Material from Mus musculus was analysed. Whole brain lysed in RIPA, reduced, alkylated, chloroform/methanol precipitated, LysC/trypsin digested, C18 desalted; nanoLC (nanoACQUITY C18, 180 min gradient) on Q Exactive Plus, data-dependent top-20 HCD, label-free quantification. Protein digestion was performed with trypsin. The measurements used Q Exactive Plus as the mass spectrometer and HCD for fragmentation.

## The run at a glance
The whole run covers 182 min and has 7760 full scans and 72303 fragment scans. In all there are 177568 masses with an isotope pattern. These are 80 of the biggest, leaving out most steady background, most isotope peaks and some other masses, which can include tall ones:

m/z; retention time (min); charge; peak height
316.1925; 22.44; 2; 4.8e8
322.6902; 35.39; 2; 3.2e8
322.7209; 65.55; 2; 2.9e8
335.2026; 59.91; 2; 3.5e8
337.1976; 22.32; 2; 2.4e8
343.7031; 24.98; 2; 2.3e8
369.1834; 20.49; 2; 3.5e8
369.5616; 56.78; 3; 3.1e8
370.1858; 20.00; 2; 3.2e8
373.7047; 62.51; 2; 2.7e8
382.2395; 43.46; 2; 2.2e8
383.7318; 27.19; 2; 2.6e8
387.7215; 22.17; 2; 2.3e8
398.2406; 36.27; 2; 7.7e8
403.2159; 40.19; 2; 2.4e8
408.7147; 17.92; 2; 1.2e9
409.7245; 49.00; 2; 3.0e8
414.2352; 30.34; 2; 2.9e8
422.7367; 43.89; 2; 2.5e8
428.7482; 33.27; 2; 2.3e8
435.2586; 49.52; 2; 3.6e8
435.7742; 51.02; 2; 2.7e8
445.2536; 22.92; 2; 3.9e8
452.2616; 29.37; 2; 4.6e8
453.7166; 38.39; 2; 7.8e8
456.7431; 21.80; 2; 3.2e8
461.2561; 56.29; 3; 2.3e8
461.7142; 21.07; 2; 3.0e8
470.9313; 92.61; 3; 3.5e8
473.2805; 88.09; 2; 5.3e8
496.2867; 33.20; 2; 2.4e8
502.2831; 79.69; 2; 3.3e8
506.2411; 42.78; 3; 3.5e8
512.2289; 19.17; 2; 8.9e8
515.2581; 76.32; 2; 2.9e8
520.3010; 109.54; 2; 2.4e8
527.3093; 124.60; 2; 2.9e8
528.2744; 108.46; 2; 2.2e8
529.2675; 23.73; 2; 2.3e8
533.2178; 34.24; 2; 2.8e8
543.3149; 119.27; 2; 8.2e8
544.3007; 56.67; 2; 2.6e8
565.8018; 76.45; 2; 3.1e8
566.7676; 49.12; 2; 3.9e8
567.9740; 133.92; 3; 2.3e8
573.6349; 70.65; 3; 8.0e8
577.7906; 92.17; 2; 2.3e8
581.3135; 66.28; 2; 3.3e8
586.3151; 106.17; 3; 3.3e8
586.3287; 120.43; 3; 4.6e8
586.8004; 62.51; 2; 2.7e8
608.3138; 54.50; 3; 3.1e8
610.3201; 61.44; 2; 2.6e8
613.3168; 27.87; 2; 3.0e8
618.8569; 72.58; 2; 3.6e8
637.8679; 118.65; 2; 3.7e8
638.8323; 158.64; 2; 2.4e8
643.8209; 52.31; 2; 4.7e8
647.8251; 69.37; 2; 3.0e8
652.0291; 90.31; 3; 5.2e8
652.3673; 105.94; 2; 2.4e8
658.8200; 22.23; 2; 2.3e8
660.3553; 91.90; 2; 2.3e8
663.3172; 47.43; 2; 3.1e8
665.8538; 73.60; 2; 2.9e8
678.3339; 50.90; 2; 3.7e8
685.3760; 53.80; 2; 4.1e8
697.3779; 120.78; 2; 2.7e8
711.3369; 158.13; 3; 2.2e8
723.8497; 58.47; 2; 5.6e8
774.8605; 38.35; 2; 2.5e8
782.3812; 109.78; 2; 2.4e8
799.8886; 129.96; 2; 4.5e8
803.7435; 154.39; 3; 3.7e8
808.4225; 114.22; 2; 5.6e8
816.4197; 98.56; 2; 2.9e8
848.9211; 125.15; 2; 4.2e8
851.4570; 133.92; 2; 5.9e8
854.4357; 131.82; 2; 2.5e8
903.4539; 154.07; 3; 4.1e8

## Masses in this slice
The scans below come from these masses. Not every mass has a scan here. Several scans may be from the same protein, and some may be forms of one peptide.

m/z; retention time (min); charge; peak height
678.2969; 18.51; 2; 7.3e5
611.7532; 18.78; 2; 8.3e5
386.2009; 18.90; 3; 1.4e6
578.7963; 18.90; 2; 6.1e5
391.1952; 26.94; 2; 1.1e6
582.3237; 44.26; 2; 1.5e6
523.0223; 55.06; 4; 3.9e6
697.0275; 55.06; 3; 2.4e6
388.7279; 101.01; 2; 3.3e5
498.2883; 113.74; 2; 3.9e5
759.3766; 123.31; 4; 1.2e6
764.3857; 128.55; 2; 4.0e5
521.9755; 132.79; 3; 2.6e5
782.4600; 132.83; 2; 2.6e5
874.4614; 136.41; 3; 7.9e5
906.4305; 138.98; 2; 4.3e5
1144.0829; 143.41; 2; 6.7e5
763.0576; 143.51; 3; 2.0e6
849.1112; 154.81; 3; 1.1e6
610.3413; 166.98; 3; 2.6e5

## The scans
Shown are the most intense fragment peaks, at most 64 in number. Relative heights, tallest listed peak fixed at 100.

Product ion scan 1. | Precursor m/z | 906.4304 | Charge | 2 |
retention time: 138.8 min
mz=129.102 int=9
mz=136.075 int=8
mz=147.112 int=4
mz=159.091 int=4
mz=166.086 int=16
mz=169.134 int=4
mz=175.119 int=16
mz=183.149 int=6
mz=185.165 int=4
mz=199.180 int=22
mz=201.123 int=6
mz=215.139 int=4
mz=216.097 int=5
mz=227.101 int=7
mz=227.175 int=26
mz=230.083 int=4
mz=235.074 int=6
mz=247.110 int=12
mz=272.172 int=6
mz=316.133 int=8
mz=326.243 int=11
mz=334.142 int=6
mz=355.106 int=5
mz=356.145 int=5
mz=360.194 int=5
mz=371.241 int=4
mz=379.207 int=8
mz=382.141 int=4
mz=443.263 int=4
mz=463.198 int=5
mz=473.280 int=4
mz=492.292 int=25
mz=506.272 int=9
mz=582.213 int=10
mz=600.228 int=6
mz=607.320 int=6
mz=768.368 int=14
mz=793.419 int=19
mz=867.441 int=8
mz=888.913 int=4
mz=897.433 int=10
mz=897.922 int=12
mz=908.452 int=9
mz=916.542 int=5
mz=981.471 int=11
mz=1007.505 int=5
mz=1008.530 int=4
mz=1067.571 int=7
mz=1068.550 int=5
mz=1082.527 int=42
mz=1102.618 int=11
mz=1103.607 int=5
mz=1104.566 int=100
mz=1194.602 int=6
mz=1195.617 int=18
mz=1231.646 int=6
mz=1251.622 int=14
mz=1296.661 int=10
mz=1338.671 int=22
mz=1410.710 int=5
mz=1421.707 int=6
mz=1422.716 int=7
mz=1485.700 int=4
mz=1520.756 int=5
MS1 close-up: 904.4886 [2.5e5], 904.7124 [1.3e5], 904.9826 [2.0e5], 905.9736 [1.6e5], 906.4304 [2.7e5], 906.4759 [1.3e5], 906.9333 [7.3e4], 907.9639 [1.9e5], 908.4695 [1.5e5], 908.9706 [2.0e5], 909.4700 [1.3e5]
Annotation: 175.119 y1, 506.272 y4, 600.228 b6-NH3, 768.368 y6, 867.441 y7, 897.433 p-H2O 2+, 897.922 p-NH3 2+, 981.471 y8, 1082.527 y9, 1195.617 y10, 1296.661 y11, 1410.710 y12
Ranking:
1. QGDTNTITNVFDTVMR	99%
Source protein: Membrane-associated phosphatidylinositol transfer protein 2 (Pitpnm2, Q6ZPQ6)
Another precursor seems to contribute: IIVM(ox)SFPVDSVDIGFR, 2+, precursor 905.97. Ions: 227.175 b2, 326.243 b3, 379.207 y3, 473.280 b4, 492.292 y4, 607.320 y5, 793.419 y7, 908.452 y8, 1104.566 y10, 1338.671 y12, 1485.700 y13

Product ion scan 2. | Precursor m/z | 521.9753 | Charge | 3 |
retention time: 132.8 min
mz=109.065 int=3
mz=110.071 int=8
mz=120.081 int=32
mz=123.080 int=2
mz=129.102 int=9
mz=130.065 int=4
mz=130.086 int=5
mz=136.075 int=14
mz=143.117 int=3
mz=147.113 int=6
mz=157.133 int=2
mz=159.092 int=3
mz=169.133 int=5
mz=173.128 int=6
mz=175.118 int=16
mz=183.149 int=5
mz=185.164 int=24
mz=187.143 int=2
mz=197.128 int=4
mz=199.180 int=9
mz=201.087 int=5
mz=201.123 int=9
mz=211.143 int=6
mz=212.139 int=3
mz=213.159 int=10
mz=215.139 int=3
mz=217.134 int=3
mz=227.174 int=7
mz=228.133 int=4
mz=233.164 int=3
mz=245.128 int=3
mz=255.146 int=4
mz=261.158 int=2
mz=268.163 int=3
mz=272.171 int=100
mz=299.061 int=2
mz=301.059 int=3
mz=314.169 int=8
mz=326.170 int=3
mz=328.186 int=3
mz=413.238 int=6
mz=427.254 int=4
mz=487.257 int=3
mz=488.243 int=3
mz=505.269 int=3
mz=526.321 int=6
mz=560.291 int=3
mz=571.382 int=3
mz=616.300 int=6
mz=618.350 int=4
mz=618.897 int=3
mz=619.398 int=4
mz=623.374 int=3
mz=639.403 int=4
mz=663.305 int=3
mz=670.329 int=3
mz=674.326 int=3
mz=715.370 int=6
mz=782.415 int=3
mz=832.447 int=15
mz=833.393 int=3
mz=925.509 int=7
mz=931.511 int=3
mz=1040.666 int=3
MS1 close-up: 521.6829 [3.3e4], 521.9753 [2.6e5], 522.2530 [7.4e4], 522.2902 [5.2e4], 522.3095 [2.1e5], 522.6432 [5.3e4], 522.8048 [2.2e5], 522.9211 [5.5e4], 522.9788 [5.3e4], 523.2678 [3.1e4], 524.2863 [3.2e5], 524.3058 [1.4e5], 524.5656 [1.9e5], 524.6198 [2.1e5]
Annotation: 175.118 y1, 183.149 internal LP-CO, 185.164 a2, 199.180 internal IL-CO, 201.087 internal EA, 211.143 internal LP, 213.159 b2, 227.174 internal IL, 228.133 internal VQ, 255.146 y2-NH3, 272.171 y2, 314.169 internal LEA, 413.238 b4, 427.254 internal LEAI, 488.243 y4, 526.321 b5, 616.300 y5, 639.403 b6, 715.370 y6, 925.509 y8
Ranking:
1. VLEAILPLVQTDPR	99%
Source protein: CRK SH3-binding GNRP (Rapgef1, Q3UHC1)

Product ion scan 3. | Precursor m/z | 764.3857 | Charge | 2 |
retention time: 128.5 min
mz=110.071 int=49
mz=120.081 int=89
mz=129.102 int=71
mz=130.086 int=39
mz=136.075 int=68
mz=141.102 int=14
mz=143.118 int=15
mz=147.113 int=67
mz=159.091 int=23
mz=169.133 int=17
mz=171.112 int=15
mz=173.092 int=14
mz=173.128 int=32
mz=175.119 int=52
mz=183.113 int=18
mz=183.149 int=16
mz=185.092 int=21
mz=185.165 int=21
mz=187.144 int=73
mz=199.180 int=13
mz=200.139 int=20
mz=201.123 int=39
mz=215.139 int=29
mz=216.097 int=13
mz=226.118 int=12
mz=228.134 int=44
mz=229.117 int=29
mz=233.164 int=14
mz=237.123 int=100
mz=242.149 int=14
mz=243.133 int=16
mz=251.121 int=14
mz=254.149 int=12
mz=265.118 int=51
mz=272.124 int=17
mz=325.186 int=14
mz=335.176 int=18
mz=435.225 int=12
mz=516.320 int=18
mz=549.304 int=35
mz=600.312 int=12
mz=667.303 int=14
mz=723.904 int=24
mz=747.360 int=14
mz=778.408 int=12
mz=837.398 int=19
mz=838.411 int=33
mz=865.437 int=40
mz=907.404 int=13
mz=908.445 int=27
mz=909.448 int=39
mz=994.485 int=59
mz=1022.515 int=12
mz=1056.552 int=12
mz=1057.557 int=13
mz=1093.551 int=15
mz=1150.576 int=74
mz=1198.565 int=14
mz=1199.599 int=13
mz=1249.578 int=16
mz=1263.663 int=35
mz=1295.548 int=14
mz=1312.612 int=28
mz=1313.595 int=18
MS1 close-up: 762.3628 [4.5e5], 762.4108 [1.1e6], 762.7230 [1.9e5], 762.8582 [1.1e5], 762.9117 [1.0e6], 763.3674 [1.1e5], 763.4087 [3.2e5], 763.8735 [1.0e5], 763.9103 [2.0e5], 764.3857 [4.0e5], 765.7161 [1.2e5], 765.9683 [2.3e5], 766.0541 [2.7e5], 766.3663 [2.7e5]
Annotation: 120.081 F immonium, 136.075 Y immonium, 175.119 y1, 237.123 a2, 265.118 b2, 435.225 b4, 516.320 y4, 778.408 y6, 865.437 y7, 994.485 y8, 1093.551 y9, 1150.576 y10, 1263.663 y11
Ranking:
1. TYLGVESFDEVLR	99%
Source protein: Adhesion G protein-coupled receptor B1 (Adgrb1, Q3UHD1)

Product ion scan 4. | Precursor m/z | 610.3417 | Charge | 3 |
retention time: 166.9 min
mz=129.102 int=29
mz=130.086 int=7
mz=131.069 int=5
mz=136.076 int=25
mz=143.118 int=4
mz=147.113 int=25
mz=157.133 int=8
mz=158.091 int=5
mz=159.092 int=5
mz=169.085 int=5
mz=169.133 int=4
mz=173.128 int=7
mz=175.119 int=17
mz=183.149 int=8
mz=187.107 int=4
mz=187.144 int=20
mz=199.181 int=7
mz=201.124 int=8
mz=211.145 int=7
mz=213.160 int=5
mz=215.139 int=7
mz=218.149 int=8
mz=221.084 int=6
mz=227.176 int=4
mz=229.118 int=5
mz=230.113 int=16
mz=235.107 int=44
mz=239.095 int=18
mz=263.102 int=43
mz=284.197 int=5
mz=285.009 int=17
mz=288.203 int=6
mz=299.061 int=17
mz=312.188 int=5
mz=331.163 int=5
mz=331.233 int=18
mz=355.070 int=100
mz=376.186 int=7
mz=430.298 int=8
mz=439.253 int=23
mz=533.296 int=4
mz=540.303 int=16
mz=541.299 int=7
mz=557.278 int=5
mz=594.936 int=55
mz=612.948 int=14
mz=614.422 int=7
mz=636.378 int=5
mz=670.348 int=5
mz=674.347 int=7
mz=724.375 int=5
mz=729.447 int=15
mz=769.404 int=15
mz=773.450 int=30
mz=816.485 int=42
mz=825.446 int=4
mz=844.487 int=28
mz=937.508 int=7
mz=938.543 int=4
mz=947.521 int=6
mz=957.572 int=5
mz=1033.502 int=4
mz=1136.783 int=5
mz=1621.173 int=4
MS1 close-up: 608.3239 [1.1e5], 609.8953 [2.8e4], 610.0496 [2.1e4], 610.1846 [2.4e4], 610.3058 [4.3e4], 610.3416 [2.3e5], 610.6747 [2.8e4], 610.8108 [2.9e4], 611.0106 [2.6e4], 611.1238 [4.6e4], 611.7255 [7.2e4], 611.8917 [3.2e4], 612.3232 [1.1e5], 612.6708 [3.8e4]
Annotation: 129.102 y1-H2O, 130.086 y1-NH3, 147.113 y1, 201.124 y2-NH3, 218.149 y2, 230.113 b2, 284.197 internal ALV, 331.163 b3, 331.233 y3, 430.298 y4, 439.253 internal PLLD, 541.299 b5, 614.422 y6, 636.378 b6-H2O, 729.447 y7, 769.404 b7, 816.485 y8, 947.521 y9
Ranking:
1. TQTPLLDLMSDALVLAK	99%
Source protein: Glycylpeptide N-tetradecanoyltransferase 1 (Nmt1, O70310)

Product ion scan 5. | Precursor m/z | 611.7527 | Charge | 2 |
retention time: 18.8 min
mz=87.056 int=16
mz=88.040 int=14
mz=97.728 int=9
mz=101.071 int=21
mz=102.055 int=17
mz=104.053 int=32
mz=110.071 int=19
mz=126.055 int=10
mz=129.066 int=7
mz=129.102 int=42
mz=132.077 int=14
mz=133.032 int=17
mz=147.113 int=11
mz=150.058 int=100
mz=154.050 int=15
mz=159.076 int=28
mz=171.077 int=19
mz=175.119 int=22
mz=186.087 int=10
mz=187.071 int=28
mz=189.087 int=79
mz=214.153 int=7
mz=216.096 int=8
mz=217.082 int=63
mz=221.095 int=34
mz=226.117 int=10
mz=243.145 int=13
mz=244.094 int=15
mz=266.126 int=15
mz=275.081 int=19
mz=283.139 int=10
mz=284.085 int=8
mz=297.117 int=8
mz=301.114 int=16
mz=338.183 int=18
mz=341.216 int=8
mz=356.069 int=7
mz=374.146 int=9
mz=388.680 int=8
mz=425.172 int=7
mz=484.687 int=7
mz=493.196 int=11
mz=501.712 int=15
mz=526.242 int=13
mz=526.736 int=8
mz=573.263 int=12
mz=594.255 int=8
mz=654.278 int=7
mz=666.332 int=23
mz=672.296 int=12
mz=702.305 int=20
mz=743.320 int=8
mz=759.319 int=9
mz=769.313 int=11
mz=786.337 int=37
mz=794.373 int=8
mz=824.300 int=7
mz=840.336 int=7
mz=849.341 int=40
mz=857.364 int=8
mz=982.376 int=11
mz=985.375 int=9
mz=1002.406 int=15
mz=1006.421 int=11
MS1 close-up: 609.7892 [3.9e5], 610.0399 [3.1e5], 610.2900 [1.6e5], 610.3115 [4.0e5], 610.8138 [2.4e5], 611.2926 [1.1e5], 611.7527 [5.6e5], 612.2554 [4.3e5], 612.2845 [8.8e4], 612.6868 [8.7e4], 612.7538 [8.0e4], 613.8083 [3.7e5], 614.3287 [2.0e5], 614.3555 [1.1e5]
Annotation: 87.056 N immonium, 88.040 D immonium, 101.071 Q immonium, 102.055 E immonium, 104.053 M immonium, 150.058 y1, 189.087 a2, 217.082 b2, 221.095 y2, 301.114 internal NEG, 493.196 b9-NH3 2+, 501.712 b9 2+, 573.263 b5, 702.305 b6, 759.319 b7, 1002.406 b9, 1006.421 y9
Ranking:
1. SENKNEGQDAM	99%
Source protein: Neuroplastin (Nptn, P97300)

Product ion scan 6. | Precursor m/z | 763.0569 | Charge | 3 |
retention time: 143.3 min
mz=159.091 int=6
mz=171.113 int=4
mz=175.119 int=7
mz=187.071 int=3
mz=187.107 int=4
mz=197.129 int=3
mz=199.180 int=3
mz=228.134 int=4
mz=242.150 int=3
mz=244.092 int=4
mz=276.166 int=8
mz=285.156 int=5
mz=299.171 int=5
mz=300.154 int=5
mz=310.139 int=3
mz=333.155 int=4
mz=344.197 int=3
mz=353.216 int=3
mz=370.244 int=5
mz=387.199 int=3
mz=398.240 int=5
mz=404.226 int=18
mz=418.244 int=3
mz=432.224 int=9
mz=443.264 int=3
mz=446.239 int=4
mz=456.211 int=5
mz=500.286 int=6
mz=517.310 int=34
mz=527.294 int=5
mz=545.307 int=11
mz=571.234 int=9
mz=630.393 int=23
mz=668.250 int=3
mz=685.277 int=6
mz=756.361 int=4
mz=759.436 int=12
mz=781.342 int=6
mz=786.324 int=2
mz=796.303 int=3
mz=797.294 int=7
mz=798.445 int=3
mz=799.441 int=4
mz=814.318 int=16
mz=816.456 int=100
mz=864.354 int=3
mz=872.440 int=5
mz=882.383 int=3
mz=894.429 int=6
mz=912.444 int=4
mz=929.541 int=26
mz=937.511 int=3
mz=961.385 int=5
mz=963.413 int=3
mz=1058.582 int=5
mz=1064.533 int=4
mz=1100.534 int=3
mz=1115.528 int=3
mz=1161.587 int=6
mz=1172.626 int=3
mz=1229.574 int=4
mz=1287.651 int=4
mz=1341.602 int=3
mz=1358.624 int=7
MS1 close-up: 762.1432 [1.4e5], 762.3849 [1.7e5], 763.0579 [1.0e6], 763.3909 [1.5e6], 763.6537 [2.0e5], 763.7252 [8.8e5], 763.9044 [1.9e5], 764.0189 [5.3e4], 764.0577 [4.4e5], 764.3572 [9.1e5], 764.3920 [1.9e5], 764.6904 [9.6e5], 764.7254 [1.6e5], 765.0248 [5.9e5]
Annotation: 171.113 internal GI, 175.119 y1, 187.071 internal GE, 228.134 internal GIG, 242.150 internal LQ, 244.092 internal QD, 276.166 y2, 299.171 internal GIGA, 300.154 internal EIG, 370.244 a5, 387.199 y3-NH3, 398.240 b5, 404.226 y3, 456.211 internal PTEQ, 500.286 y4-NH3, 517.310 y4, 527.294 b6-H2O, 545.307 b6, 571.234 internal PTEQD, 630.393 y5, 685.277 internal PTEQDN, 759.436 y6, 798.445 y7-H2O, 816.456 y7, 929.541 y8, 1058.582 y9, 1115.528 b11, 1172.626 y10, 1229.574 b12, 1287.651 y11, 1341.602 b13-NH3, 1358.624 b13
Ranking:
1. VGIGAFPTEQDNEIGELLQTR	99%
Source protein: Adenylosuccinate synthetase isozyme 2 (Adss2, P46664)

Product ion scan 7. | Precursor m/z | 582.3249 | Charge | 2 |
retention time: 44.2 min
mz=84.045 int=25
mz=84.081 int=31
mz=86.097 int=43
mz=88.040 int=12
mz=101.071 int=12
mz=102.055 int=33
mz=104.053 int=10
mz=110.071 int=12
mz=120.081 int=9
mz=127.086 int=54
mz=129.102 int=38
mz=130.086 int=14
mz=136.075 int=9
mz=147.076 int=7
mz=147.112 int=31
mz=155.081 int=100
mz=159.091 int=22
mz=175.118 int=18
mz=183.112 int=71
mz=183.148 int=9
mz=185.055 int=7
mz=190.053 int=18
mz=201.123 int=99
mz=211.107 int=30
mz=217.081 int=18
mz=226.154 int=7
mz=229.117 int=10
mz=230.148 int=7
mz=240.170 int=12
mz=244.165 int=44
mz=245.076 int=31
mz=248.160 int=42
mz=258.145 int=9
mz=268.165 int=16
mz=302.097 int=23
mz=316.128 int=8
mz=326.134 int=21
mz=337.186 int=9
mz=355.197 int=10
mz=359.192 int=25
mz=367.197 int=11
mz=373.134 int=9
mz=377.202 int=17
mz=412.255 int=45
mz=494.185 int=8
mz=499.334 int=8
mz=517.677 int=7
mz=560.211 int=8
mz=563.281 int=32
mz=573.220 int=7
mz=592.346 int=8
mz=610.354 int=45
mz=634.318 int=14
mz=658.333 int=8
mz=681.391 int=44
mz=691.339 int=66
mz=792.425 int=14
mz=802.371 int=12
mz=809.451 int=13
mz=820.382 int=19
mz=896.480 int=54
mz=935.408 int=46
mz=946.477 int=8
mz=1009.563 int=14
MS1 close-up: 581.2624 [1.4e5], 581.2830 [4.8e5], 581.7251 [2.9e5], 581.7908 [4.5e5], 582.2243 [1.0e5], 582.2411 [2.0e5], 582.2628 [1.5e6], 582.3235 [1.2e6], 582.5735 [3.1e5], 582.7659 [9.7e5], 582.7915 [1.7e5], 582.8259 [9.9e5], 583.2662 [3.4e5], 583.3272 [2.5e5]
Annotation: 84.045 Q-NH3 immonium, 84.081 K-NH3 immonium, 86.097 L/I immonium, 101.071 Q immonium, 127.086 a2, 129.102 y1-H2O, 130.086 y1-NH3, 147.112 y1, 155.081 b2, 226.154 y2-H2O, 240.170 a3, 244.165 y2, 268.165 b3, 337.186 b4-H2O, 355.197 b4, 367.197 internal APTP, 412.255 y4, 592.346 y6-H2O, 610.354 y6, 634.318 b7-NH3, 681.391 y7, 792.425 y8-NH3, 809.451 y8, 896.480 y9, 1009.563 y10
Ranking:
1. GPLSQAPTPAPK	99%
Source protein: Zyxin (Zyx, Q62523)
Another precursor seems to contribute: EVDEGAWETK, 2+, precursor 582.26. Ions: 229.117 b2, 248.160 y2, 377.202 y3, 563.281 y4, 691.339 y6, 820.382 y7, 935.408 y8

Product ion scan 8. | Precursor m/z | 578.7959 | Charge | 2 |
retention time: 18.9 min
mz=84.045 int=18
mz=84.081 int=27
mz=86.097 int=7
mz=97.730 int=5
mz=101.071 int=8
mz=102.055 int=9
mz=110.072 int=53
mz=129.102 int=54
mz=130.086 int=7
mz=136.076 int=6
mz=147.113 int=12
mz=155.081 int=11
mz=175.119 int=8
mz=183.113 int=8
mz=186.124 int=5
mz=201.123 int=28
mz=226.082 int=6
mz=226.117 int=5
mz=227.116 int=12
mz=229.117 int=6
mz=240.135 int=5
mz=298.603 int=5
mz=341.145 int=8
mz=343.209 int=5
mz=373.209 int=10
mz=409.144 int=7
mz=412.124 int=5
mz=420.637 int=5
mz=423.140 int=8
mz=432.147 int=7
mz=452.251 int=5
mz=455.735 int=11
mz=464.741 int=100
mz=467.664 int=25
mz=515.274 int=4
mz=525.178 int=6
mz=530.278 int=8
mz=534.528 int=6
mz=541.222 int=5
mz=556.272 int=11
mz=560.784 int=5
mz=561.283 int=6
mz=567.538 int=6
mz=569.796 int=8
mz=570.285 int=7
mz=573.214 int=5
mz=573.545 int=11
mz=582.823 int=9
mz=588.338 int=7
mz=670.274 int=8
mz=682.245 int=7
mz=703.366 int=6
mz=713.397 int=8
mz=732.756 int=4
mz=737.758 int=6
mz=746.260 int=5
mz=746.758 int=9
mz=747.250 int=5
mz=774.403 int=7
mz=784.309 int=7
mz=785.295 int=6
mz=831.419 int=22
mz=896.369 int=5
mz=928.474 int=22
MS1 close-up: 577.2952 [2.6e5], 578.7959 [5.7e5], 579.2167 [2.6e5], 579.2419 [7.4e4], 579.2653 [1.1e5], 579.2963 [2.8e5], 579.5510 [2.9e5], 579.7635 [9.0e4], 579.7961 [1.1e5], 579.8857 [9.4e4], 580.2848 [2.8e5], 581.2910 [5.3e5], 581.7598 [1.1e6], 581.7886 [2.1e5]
Annotation: 84.045 E-H2O immonium, 84.081 K-NH3 immonium, 102.055 a1, 129.102 y1-H2O, 130.086 y1-NH3, 147.113 y1, 201.123 a2, 226.117 internal PGA, 229.117 b2, 341.145 internal PGAD, 373.209 y3, 455.735 y9-H2O 2+, 464.741 y9 2+, 556.272 internal PGADSK, 569.796 p-H2O 2+, 570.285 p-NH3 2+, 588.338 y5, 703.366 y6, 774.403 y7, 831.419 y8, 928.474 y9
Ranking:
1. EVPGADSKPEK	99%
Source protein: Adhesion G protein-coupled receptor B1 (Adgrb1, Q3UHD1)

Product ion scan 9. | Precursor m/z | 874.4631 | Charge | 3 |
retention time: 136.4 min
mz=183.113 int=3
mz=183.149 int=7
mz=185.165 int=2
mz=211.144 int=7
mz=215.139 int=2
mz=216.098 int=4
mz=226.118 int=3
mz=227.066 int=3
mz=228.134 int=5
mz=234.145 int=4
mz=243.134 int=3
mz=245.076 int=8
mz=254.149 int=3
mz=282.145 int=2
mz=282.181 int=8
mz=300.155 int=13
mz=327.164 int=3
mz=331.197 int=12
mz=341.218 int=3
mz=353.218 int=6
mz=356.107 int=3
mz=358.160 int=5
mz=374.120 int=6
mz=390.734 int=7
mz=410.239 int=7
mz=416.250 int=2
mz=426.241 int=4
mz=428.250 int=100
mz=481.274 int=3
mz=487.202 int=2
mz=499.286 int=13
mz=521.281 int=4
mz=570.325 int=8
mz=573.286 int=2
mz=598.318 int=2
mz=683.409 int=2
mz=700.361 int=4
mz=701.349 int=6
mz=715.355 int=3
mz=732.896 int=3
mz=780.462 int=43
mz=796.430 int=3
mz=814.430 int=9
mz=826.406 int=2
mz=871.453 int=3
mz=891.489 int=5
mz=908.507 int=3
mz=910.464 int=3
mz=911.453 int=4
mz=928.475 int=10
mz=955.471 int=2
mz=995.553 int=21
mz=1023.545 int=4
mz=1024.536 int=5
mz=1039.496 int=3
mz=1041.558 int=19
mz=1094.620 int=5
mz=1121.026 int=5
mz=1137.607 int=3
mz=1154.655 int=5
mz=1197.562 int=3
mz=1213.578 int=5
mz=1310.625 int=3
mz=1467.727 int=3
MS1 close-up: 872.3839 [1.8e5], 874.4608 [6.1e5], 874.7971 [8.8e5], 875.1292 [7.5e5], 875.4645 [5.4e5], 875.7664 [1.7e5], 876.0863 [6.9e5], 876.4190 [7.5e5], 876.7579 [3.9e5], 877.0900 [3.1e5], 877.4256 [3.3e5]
Annotation: 183.149 internal PL-CO, 211.144 internal PL, 215.139 internal IE-CO, 216.098 internal SQ, 226.118 internal QP, 227.066 internal ED-H2O, 228.134 internal LN, 234.145 y2, 243.134 internal IE, 245.076 internal ED, 282.145 internal PPS, 282.181 internal PLA, 327.164 b4-H2O, 331.197 y3, 341.218 internal LNI, 353.218 internal PLAA, 356.107 internal EDE-H2O, 358.160 internal IED, 374.120 internal EDE, 390.734 y8 2+, 410.239 y4-H2O, 428.250 y4, 481.274 y5-H2O, 487.202 internal IEDE, 499.286 y5, 570.325 y6, 573.286 b6, 683.409 y7, 701.349 b7, 780.462 y8, 814.430 b8, 891.489 y9-NH3, 910.464 b9-H2O, 911.453 b9-NH3, 928.475 b9, 995.553 y10, 1023.545 b10-H2O, 1024.536 b10-NH3, 1041.558 b10, 1094.620 y11, 1137.607 b11-NH3, 1467.727 y14
Ranking:
1. VASSVEQLNIIEDEVSQPLAAPPSK	99%
Source protein: Membrane-associated phosphatidylinositol transfer protein 2 (Pitpnm2, Q6ZPQ6)

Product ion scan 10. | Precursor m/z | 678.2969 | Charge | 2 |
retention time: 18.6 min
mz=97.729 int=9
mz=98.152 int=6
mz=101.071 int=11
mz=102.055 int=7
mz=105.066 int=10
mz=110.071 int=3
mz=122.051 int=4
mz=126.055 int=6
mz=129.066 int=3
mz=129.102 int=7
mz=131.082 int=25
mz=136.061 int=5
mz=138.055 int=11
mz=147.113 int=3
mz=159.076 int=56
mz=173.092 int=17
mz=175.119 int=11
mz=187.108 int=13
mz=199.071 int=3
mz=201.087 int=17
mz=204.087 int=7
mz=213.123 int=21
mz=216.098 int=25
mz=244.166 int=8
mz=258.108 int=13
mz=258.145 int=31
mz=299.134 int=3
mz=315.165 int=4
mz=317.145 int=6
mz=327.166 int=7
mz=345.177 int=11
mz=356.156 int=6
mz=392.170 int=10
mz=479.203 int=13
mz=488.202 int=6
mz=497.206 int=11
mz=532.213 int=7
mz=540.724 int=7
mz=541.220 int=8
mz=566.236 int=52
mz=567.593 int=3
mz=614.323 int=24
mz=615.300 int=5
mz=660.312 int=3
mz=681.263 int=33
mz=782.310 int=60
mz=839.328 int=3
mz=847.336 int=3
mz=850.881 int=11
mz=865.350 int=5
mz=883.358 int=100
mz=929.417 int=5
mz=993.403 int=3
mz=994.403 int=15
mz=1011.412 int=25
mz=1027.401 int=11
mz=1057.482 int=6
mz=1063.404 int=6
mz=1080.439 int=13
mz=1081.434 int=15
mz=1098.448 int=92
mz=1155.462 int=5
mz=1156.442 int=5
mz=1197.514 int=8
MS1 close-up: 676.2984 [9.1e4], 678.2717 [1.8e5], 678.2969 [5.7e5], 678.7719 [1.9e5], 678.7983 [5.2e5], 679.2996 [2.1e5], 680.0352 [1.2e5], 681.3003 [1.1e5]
Annotation: 101.071 Q immonium, 131.082 a2, 159.076 b2, 175.119 y1, 187.108 internal VS, 216.098 internal SQ, 258.145 b3, 299.134 internal SQT-H2O, 315.165 internal VSQ, 317.145 internal SQT, 327.166 b4-H2O, 345.177 b4, 392.170 y3, 479.203 y4, 497.206 y9-H2O 2+, 540.724 y10-H2O 2+, 541.220 y10-NH3 2+, 566.236 y5, 681.263 y6, 782.310 y7, 865.350 y8-H2O, 883.358 y8, 993.403 y9-H2O, 1011.412 y9, 1080.439 y10-H2O, 1081.434 y10-H2O iso1, 1098.448 y10, 1197.514 y11
Ranking:
1. SAVSQTTDSSGC(cam)R	99%
Source protein: CRK SH3-binding GNRP (Rapgef1, Q3UHC1)

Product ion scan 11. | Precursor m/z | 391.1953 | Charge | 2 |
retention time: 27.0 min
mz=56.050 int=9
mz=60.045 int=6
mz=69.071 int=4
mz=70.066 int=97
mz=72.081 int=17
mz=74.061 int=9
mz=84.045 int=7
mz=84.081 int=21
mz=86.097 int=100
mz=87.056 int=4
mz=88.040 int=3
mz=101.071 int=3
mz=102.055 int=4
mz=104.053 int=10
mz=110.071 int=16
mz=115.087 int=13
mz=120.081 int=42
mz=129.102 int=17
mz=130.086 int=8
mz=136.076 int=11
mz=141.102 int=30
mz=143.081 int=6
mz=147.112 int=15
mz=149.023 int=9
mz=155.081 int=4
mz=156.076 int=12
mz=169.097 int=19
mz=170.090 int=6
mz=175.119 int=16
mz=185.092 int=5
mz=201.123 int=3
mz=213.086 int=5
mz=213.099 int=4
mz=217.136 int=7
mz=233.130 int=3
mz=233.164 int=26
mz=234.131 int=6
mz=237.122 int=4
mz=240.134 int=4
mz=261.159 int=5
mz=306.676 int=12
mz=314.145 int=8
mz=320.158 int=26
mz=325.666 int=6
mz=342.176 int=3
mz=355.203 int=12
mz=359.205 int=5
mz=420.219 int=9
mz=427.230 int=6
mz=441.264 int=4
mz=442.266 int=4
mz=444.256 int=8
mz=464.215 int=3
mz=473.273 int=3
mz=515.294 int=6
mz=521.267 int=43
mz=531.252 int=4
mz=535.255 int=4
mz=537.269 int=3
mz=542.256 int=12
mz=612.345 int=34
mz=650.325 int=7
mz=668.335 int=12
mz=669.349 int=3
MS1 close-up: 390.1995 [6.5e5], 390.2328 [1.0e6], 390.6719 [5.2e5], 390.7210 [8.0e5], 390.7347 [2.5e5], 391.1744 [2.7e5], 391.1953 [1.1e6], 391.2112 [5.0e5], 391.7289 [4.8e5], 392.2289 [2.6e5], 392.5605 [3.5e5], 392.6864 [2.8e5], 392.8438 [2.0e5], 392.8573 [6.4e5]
Annotation: 70.066 P immonium, 74.061 T immonium, 86.097 L/I immonium, 88.040 D immonium, 110.071 H immonium, 115.087 a2, 143.081 b2, 156.076 y1, 213.099 y2, 240.134 b3, 314.145 y3, 320.158 y6 2+, 427.230 y4, 542.256 y5
Ranking:
1. AAPDITGH	85%
Source protein: Neuroplastin (Nptn, P97300)

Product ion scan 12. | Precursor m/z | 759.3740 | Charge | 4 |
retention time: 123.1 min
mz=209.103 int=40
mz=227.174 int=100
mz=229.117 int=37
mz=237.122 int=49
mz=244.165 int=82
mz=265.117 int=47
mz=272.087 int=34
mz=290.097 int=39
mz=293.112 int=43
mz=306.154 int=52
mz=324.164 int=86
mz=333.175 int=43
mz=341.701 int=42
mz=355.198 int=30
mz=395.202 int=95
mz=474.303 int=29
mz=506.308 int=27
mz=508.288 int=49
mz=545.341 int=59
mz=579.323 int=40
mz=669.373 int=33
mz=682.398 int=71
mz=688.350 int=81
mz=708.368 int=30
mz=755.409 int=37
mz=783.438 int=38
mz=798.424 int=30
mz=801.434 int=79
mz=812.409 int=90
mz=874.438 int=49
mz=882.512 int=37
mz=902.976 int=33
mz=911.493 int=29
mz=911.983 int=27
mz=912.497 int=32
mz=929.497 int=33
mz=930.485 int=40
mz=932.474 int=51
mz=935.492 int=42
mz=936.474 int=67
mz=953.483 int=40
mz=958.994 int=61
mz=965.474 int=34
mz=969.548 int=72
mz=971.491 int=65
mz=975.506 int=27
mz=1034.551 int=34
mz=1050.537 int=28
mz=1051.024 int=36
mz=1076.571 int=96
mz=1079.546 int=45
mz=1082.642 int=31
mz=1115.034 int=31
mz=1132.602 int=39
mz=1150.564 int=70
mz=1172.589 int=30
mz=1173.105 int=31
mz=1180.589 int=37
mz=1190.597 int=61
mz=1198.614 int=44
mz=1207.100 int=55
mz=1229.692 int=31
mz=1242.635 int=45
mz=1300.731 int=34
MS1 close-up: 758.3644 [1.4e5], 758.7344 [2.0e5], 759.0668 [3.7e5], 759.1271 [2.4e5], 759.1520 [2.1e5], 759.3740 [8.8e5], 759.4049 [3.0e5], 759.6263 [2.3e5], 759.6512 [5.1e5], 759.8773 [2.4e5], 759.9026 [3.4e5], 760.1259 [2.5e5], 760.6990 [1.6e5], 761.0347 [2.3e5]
Annotation: 272.087 b3-H2O, 290.097 b3, 341.701 y6 2+, 395.202 internal HASV, 474.303 y4, 545.341 y5, 682.398 y6, 783.438 y14 2+, 882.512 y8, 902.976 y16-H2O 2+, 911.983 y16 2+, 969.548 y9, 1076.571 y19 2+, 1082.642 y10, 1229.692 y11, 1300.731 y12
Ranking:
1. SDSSTYELDTIQ(deam)QHQAFLSSLHASVLR	35%
2. SDSSTYELDTIQQ(deam)HQAFLSSLHASVLR	30%
3. SDSSTYELDTIQQHQAFLSSLHASVLR with an M+1 precursor	10%
4. SDSSTYELDTIQQHQ(deam)AFLSSLHASVLR	10%
Source protein: Membrane-associated phosphatidylinositol transfer protein 2 (Pitpnm2, Q6ZPQ6)

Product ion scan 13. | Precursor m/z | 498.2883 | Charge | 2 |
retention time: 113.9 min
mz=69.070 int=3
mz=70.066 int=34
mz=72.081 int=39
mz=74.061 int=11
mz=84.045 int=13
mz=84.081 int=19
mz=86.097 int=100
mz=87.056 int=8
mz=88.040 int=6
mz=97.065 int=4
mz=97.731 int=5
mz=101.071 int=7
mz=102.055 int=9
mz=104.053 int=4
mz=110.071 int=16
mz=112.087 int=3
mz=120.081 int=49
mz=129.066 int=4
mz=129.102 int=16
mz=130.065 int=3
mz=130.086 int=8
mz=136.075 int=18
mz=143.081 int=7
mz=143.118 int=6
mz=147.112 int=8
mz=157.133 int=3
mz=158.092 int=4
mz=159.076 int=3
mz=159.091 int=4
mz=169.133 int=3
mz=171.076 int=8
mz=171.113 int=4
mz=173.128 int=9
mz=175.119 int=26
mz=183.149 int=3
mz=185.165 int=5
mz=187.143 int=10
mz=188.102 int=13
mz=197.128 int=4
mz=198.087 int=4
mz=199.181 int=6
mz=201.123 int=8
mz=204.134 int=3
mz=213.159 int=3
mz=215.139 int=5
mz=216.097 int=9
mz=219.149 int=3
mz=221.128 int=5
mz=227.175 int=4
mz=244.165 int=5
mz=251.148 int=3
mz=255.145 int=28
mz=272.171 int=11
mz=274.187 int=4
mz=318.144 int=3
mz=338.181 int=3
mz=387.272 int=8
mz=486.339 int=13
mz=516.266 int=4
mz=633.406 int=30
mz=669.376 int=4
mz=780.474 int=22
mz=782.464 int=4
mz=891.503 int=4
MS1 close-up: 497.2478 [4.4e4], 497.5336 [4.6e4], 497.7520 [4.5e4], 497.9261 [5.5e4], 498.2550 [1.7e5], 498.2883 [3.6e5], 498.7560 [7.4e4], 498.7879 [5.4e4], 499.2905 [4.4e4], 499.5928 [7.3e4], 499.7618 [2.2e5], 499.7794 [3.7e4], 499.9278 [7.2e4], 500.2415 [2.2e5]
Annotation: 72.081 V immonium, 74.061 T immonium, 86.097 L/I immonium, 87.056 a1, 112.087 R-NH3 immonium, 120.081 F immonium, 158.092 y1-NH3, 175.119 y1, 185.165 internal VL-CO, 188.102 a2, 198.087 b2-H2O, 213.159 internal VL, 216.097 b2, 274.187 y2, 387.272 y3, 486.339 y4, 633.406 y5, 780.474 y6
Ranking:
1. NTFFVLVR	99%
Source protein: CRK SH3-binding GNRP (Rapgef1, Q3UHC1)

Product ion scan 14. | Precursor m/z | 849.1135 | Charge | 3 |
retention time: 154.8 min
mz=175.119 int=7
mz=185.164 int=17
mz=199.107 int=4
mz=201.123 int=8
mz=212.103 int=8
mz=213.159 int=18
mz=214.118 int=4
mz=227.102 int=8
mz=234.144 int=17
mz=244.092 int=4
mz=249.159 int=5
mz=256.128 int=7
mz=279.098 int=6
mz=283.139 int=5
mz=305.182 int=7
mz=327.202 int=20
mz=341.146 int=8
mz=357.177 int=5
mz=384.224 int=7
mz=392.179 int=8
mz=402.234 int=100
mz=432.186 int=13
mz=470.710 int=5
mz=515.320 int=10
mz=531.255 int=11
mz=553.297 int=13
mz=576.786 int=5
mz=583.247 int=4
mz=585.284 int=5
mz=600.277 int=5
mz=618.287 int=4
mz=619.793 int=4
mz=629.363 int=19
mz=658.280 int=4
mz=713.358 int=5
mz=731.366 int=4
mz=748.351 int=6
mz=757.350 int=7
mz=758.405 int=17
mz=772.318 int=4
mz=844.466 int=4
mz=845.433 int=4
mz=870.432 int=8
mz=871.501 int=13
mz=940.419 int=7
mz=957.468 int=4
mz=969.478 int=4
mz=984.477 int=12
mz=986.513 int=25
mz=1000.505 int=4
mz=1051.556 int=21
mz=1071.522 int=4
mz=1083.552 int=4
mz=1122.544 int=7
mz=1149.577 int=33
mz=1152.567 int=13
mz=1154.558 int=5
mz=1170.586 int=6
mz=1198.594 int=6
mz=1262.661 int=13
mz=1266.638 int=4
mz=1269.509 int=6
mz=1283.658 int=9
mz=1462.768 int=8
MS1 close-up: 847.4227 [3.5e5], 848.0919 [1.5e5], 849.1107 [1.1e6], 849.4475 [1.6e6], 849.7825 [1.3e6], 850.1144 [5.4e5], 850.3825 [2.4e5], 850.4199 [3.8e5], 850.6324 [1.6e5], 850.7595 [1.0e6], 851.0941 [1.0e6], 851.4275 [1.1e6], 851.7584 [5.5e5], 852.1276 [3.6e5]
Annotation: 185.164 a2, 199.107 internal PE-CO, 201.123 internal SL, 212.103 internal NP, 213.159 b2, 214.118 internal VN, 227.102 internal PE, 234.144 y2, 244.092 internal EN, 249.159 y5-H2O 2+, 256.128 internal PAS, 279.098 internal YD, 305.182 y3, 327.202 b3, 341.146 internal NPE, 357.177 internal LEN, 384.224 y4-H2O, 392.179 internal LYD, 402.234 y4, 432.186 internal PGYN, 515.320 y5, 531.255 internal PGYNV, 553.297 b5, 618.287 internal PGYNVS, 629.363 y6, 658.280 internal PEPGYN, 758.405 y7, 870.432 b8, 969.478 y9-NH3, 984.477 b9, 986.513 y9, 1083.552 b10, 1149.577 y10, 1152.567 b11-H2O, 1170.586 b11, 1262.661 y11, 1266.638 b12-NH3, 1283.658 b12, 1462.768 y13
Ranking:
1. LVNPEPGYNVSLLYDLENLPASK	99%
Source protein: Actin-related protein 2/3 complex subunit 2 (Arpc2, Q9CVB6)

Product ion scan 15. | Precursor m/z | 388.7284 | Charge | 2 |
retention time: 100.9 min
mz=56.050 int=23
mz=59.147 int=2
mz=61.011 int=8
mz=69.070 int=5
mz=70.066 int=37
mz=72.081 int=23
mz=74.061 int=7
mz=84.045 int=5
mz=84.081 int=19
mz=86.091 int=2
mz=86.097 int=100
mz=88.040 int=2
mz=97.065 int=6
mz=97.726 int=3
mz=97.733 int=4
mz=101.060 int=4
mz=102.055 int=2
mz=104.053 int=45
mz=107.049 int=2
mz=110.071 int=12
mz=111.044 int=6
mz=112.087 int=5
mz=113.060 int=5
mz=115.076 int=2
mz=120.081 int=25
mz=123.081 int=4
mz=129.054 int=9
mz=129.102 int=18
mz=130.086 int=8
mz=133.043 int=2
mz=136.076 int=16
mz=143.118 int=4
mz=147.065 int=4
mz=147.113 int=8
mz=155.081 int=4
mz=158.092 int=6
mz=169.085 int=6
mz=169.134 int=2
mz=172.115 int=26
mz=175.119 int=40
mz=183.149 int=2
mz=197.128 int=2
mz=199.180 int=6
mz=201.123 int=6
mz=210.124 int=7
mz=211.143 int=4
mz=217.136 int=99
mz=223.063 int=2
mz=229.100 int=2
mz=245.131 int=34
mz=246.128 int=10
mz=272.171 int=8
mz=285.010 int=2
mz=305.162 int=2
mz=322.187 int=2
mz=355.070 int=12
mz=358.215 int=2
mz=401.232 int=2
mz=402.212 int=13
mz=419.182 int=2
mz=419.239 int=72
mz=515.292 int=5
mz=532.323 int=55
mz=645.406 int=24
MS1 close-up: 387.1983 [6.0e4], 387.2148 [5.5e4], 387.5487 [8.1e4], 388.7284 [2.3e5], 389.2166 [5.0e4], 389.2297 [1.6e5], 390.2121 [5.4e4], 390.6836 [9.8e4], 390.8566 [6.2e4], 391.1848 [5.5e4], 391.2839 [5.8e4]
Annotation: 74.061 T immonium, 84.081 K-NH3 immonium, 86.097 L/I immonium, 104.053 M immonium, 112.087 R-NH3 immonium, 129.102 y1-H2O, 130.086 y1-NH3, 147.113 y1, 217.136 a2, 245.131 b2, 358.215 y4-H2O, 401.232 b3, 515.292 y5-NH3, 532.323 y5, 645.406 y6
Ranking:
1. MLRATGK	75%
Source protein: Zyxin (Zyx, Q62523), if the peptide is right

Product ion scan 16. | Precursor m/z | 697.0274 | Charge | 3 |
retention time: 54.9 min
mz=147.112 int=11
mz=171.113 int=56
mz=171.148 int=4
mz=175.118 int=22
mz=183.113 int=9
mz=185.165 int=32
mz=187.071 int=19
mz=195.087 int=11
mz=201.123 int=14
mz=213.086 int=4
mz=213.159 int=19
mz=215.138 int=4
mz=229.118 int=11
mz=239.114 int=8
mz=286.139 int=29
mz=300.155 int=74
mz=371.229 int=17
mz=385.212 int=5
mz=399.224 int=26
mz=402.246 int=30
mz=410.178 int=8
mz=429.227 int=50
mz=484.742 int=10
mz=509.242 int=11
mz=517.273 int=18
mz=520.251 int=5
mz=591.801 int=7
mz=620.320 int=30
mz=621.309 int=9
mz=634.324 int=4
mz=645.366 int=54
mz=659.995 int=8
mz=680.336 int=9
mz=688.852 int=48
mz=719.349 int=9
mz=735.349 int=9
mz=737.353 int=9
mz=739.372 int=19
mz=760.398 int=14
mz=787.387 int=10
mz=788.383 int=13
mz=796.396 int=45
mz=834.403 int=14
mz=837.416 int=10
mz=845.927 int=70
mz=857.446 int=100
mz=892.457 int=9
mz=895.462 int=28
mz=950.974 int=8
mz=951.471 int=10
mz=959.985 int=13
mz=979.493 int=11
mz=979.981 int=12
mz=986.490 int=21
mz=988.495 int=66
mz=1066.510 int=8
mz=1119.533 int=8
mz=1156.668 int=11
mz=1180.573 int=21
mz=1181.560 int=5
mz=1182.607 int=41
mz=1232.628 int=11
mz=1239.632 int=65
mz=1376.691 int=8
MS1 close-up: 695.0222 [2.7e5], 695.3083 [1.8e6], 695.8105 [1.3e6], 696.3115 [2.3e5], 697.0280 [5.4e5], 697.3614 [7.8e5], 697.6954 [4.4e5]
Annotation: 171.113 b2, 175.118 y1, 187.071 internal GE, 195.087 internal HG, 201.123 internal EV-CO, 213.086 internal PD, 229.118 internal EV, 239.114 internal TH, 286.139 internal GEV, 300.155 b3, 371.229 a4, 399.224 b4, 402.246 y3, 410.178 internal NTHG, 429.227 y7 2+, 484.742 y8-H2O 2+, 517.273 y4, 620.320 y11 2+, 645.366 y5, 680.336 y12-NH3 2+, 688.852 y12 2+, 739.372 y13 2+, 760.398 y6, 787.387 y14-H2O 2+, 796.396 y14 2+, 837.416 y15-NH3 2+, 845.927 y15 2+, 857.446 y7, 895.462 y16 2+, 950.974 y17-H2O 2+, 951.471 y17-NH3 2+, 959.985 y17 2+, 979.493 y18-H2O 2+, 979.981 y18-NH3 2+, 986.490 y8, 988.495 y18 2+, 1182.607 y10, 1232.628 b12, 1239.632 y11, 1376.691 y12
Ranking:
1. LGEVVNTHGPVEPDKDNIR	99%
Source protein: Glycylpeptide N-tetradecanoyltransferase 1 (Nmt1, O70310)

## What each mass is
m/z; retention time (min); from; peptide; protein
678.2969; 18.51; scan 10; SAVSQTTDSSGC(cam)R; Rapgef1
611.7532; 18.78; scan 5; SENKNEGQDAM; Nptn
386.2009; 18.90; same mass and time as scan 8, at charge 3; EVPGADSKPEK; Adgrb1
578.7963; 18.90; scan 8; EVPGADSKPEK; Adgrb1
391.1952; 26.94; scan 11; AAPDITGH; Nptn
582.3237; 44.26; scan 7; GPLSQAPTPAPK; Zyx
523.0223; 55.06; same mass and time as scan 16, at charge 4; LGEVVNTHGPVEPDKDNIR; Nmt1
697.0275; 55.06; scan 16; LGEVVNTHGPVEPDKDNIR; Nmt1
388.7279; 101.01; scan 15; MLRATGK (uncertain); Zyx, if the peptide is right
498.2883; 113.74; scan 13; NTFFVLVR; Rapgef1
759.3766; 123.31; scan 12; SDSSTYELDTIQ(deam)QHQAFLSSLHASVLR (modification uncertain); Pitpnm2
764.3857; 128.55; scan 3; TYLGVESFDEVLR; Adgrb1
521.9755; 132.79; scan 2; VLEAILPLVQTDPR; Rapgef1
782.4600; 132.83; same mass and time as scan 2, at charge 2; VLEAILPLVQTDPR; Rapgef1
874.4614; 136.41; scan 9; VASSVEQLNIIEDEVSQPLAAPPSK; Pitpnm2
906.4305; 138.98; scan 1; QGDTNTITNVFDTVMR; Pitpnm2
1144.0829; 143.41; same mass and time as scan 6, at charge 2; VGIGAFPTEQDNEIGELLQTR; Adss2
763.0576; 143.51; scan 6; VGIGAFPTEQDNEIGELLQTR; Adss2
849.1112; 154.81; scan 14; LVNPEPGYNVSLLYDLENLPASK; Arpc2
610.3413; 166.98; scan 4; TQTPLLDLMSDALVLAK; Nmt1

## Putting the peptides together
- Scans 1, 9 and 12: 3 peptides of Membrane-associated phosphatidylinositol transfer protein 2 (Pitpnm2, Q6ZPQ6). These scans cover residues 394-418, 443-458 and 652-678 of its 1335 residues.
- Scans 2, 10 and 13: 3 peptides of CRK SH3-binding GNRP (Rapgef1, Q3UHC1). These scans cover residues 147-160, 473-485 and 904-911 of its 1224 residues.
- Scans 3 and 8: 2 peptides of Adhesion G protein-coupled receptor B1 (Adgrb1, Q3UHD1). These scans cover residues 113-125 and 1510-1520 of its 1582 residues.
- Scans 4 and 16: 2 peptides of Glycylpeptide N-tetradecanoyltransferase 1 (Nmt1, O70310). These scans cover residues 128-146 and 427-443 of its 496 residues.
- Scans 5 and 11: 2 peptides of Neuroplastin (Nptn, P97300). These scans cover residues 235-242 and 245-255 of its 397 residues.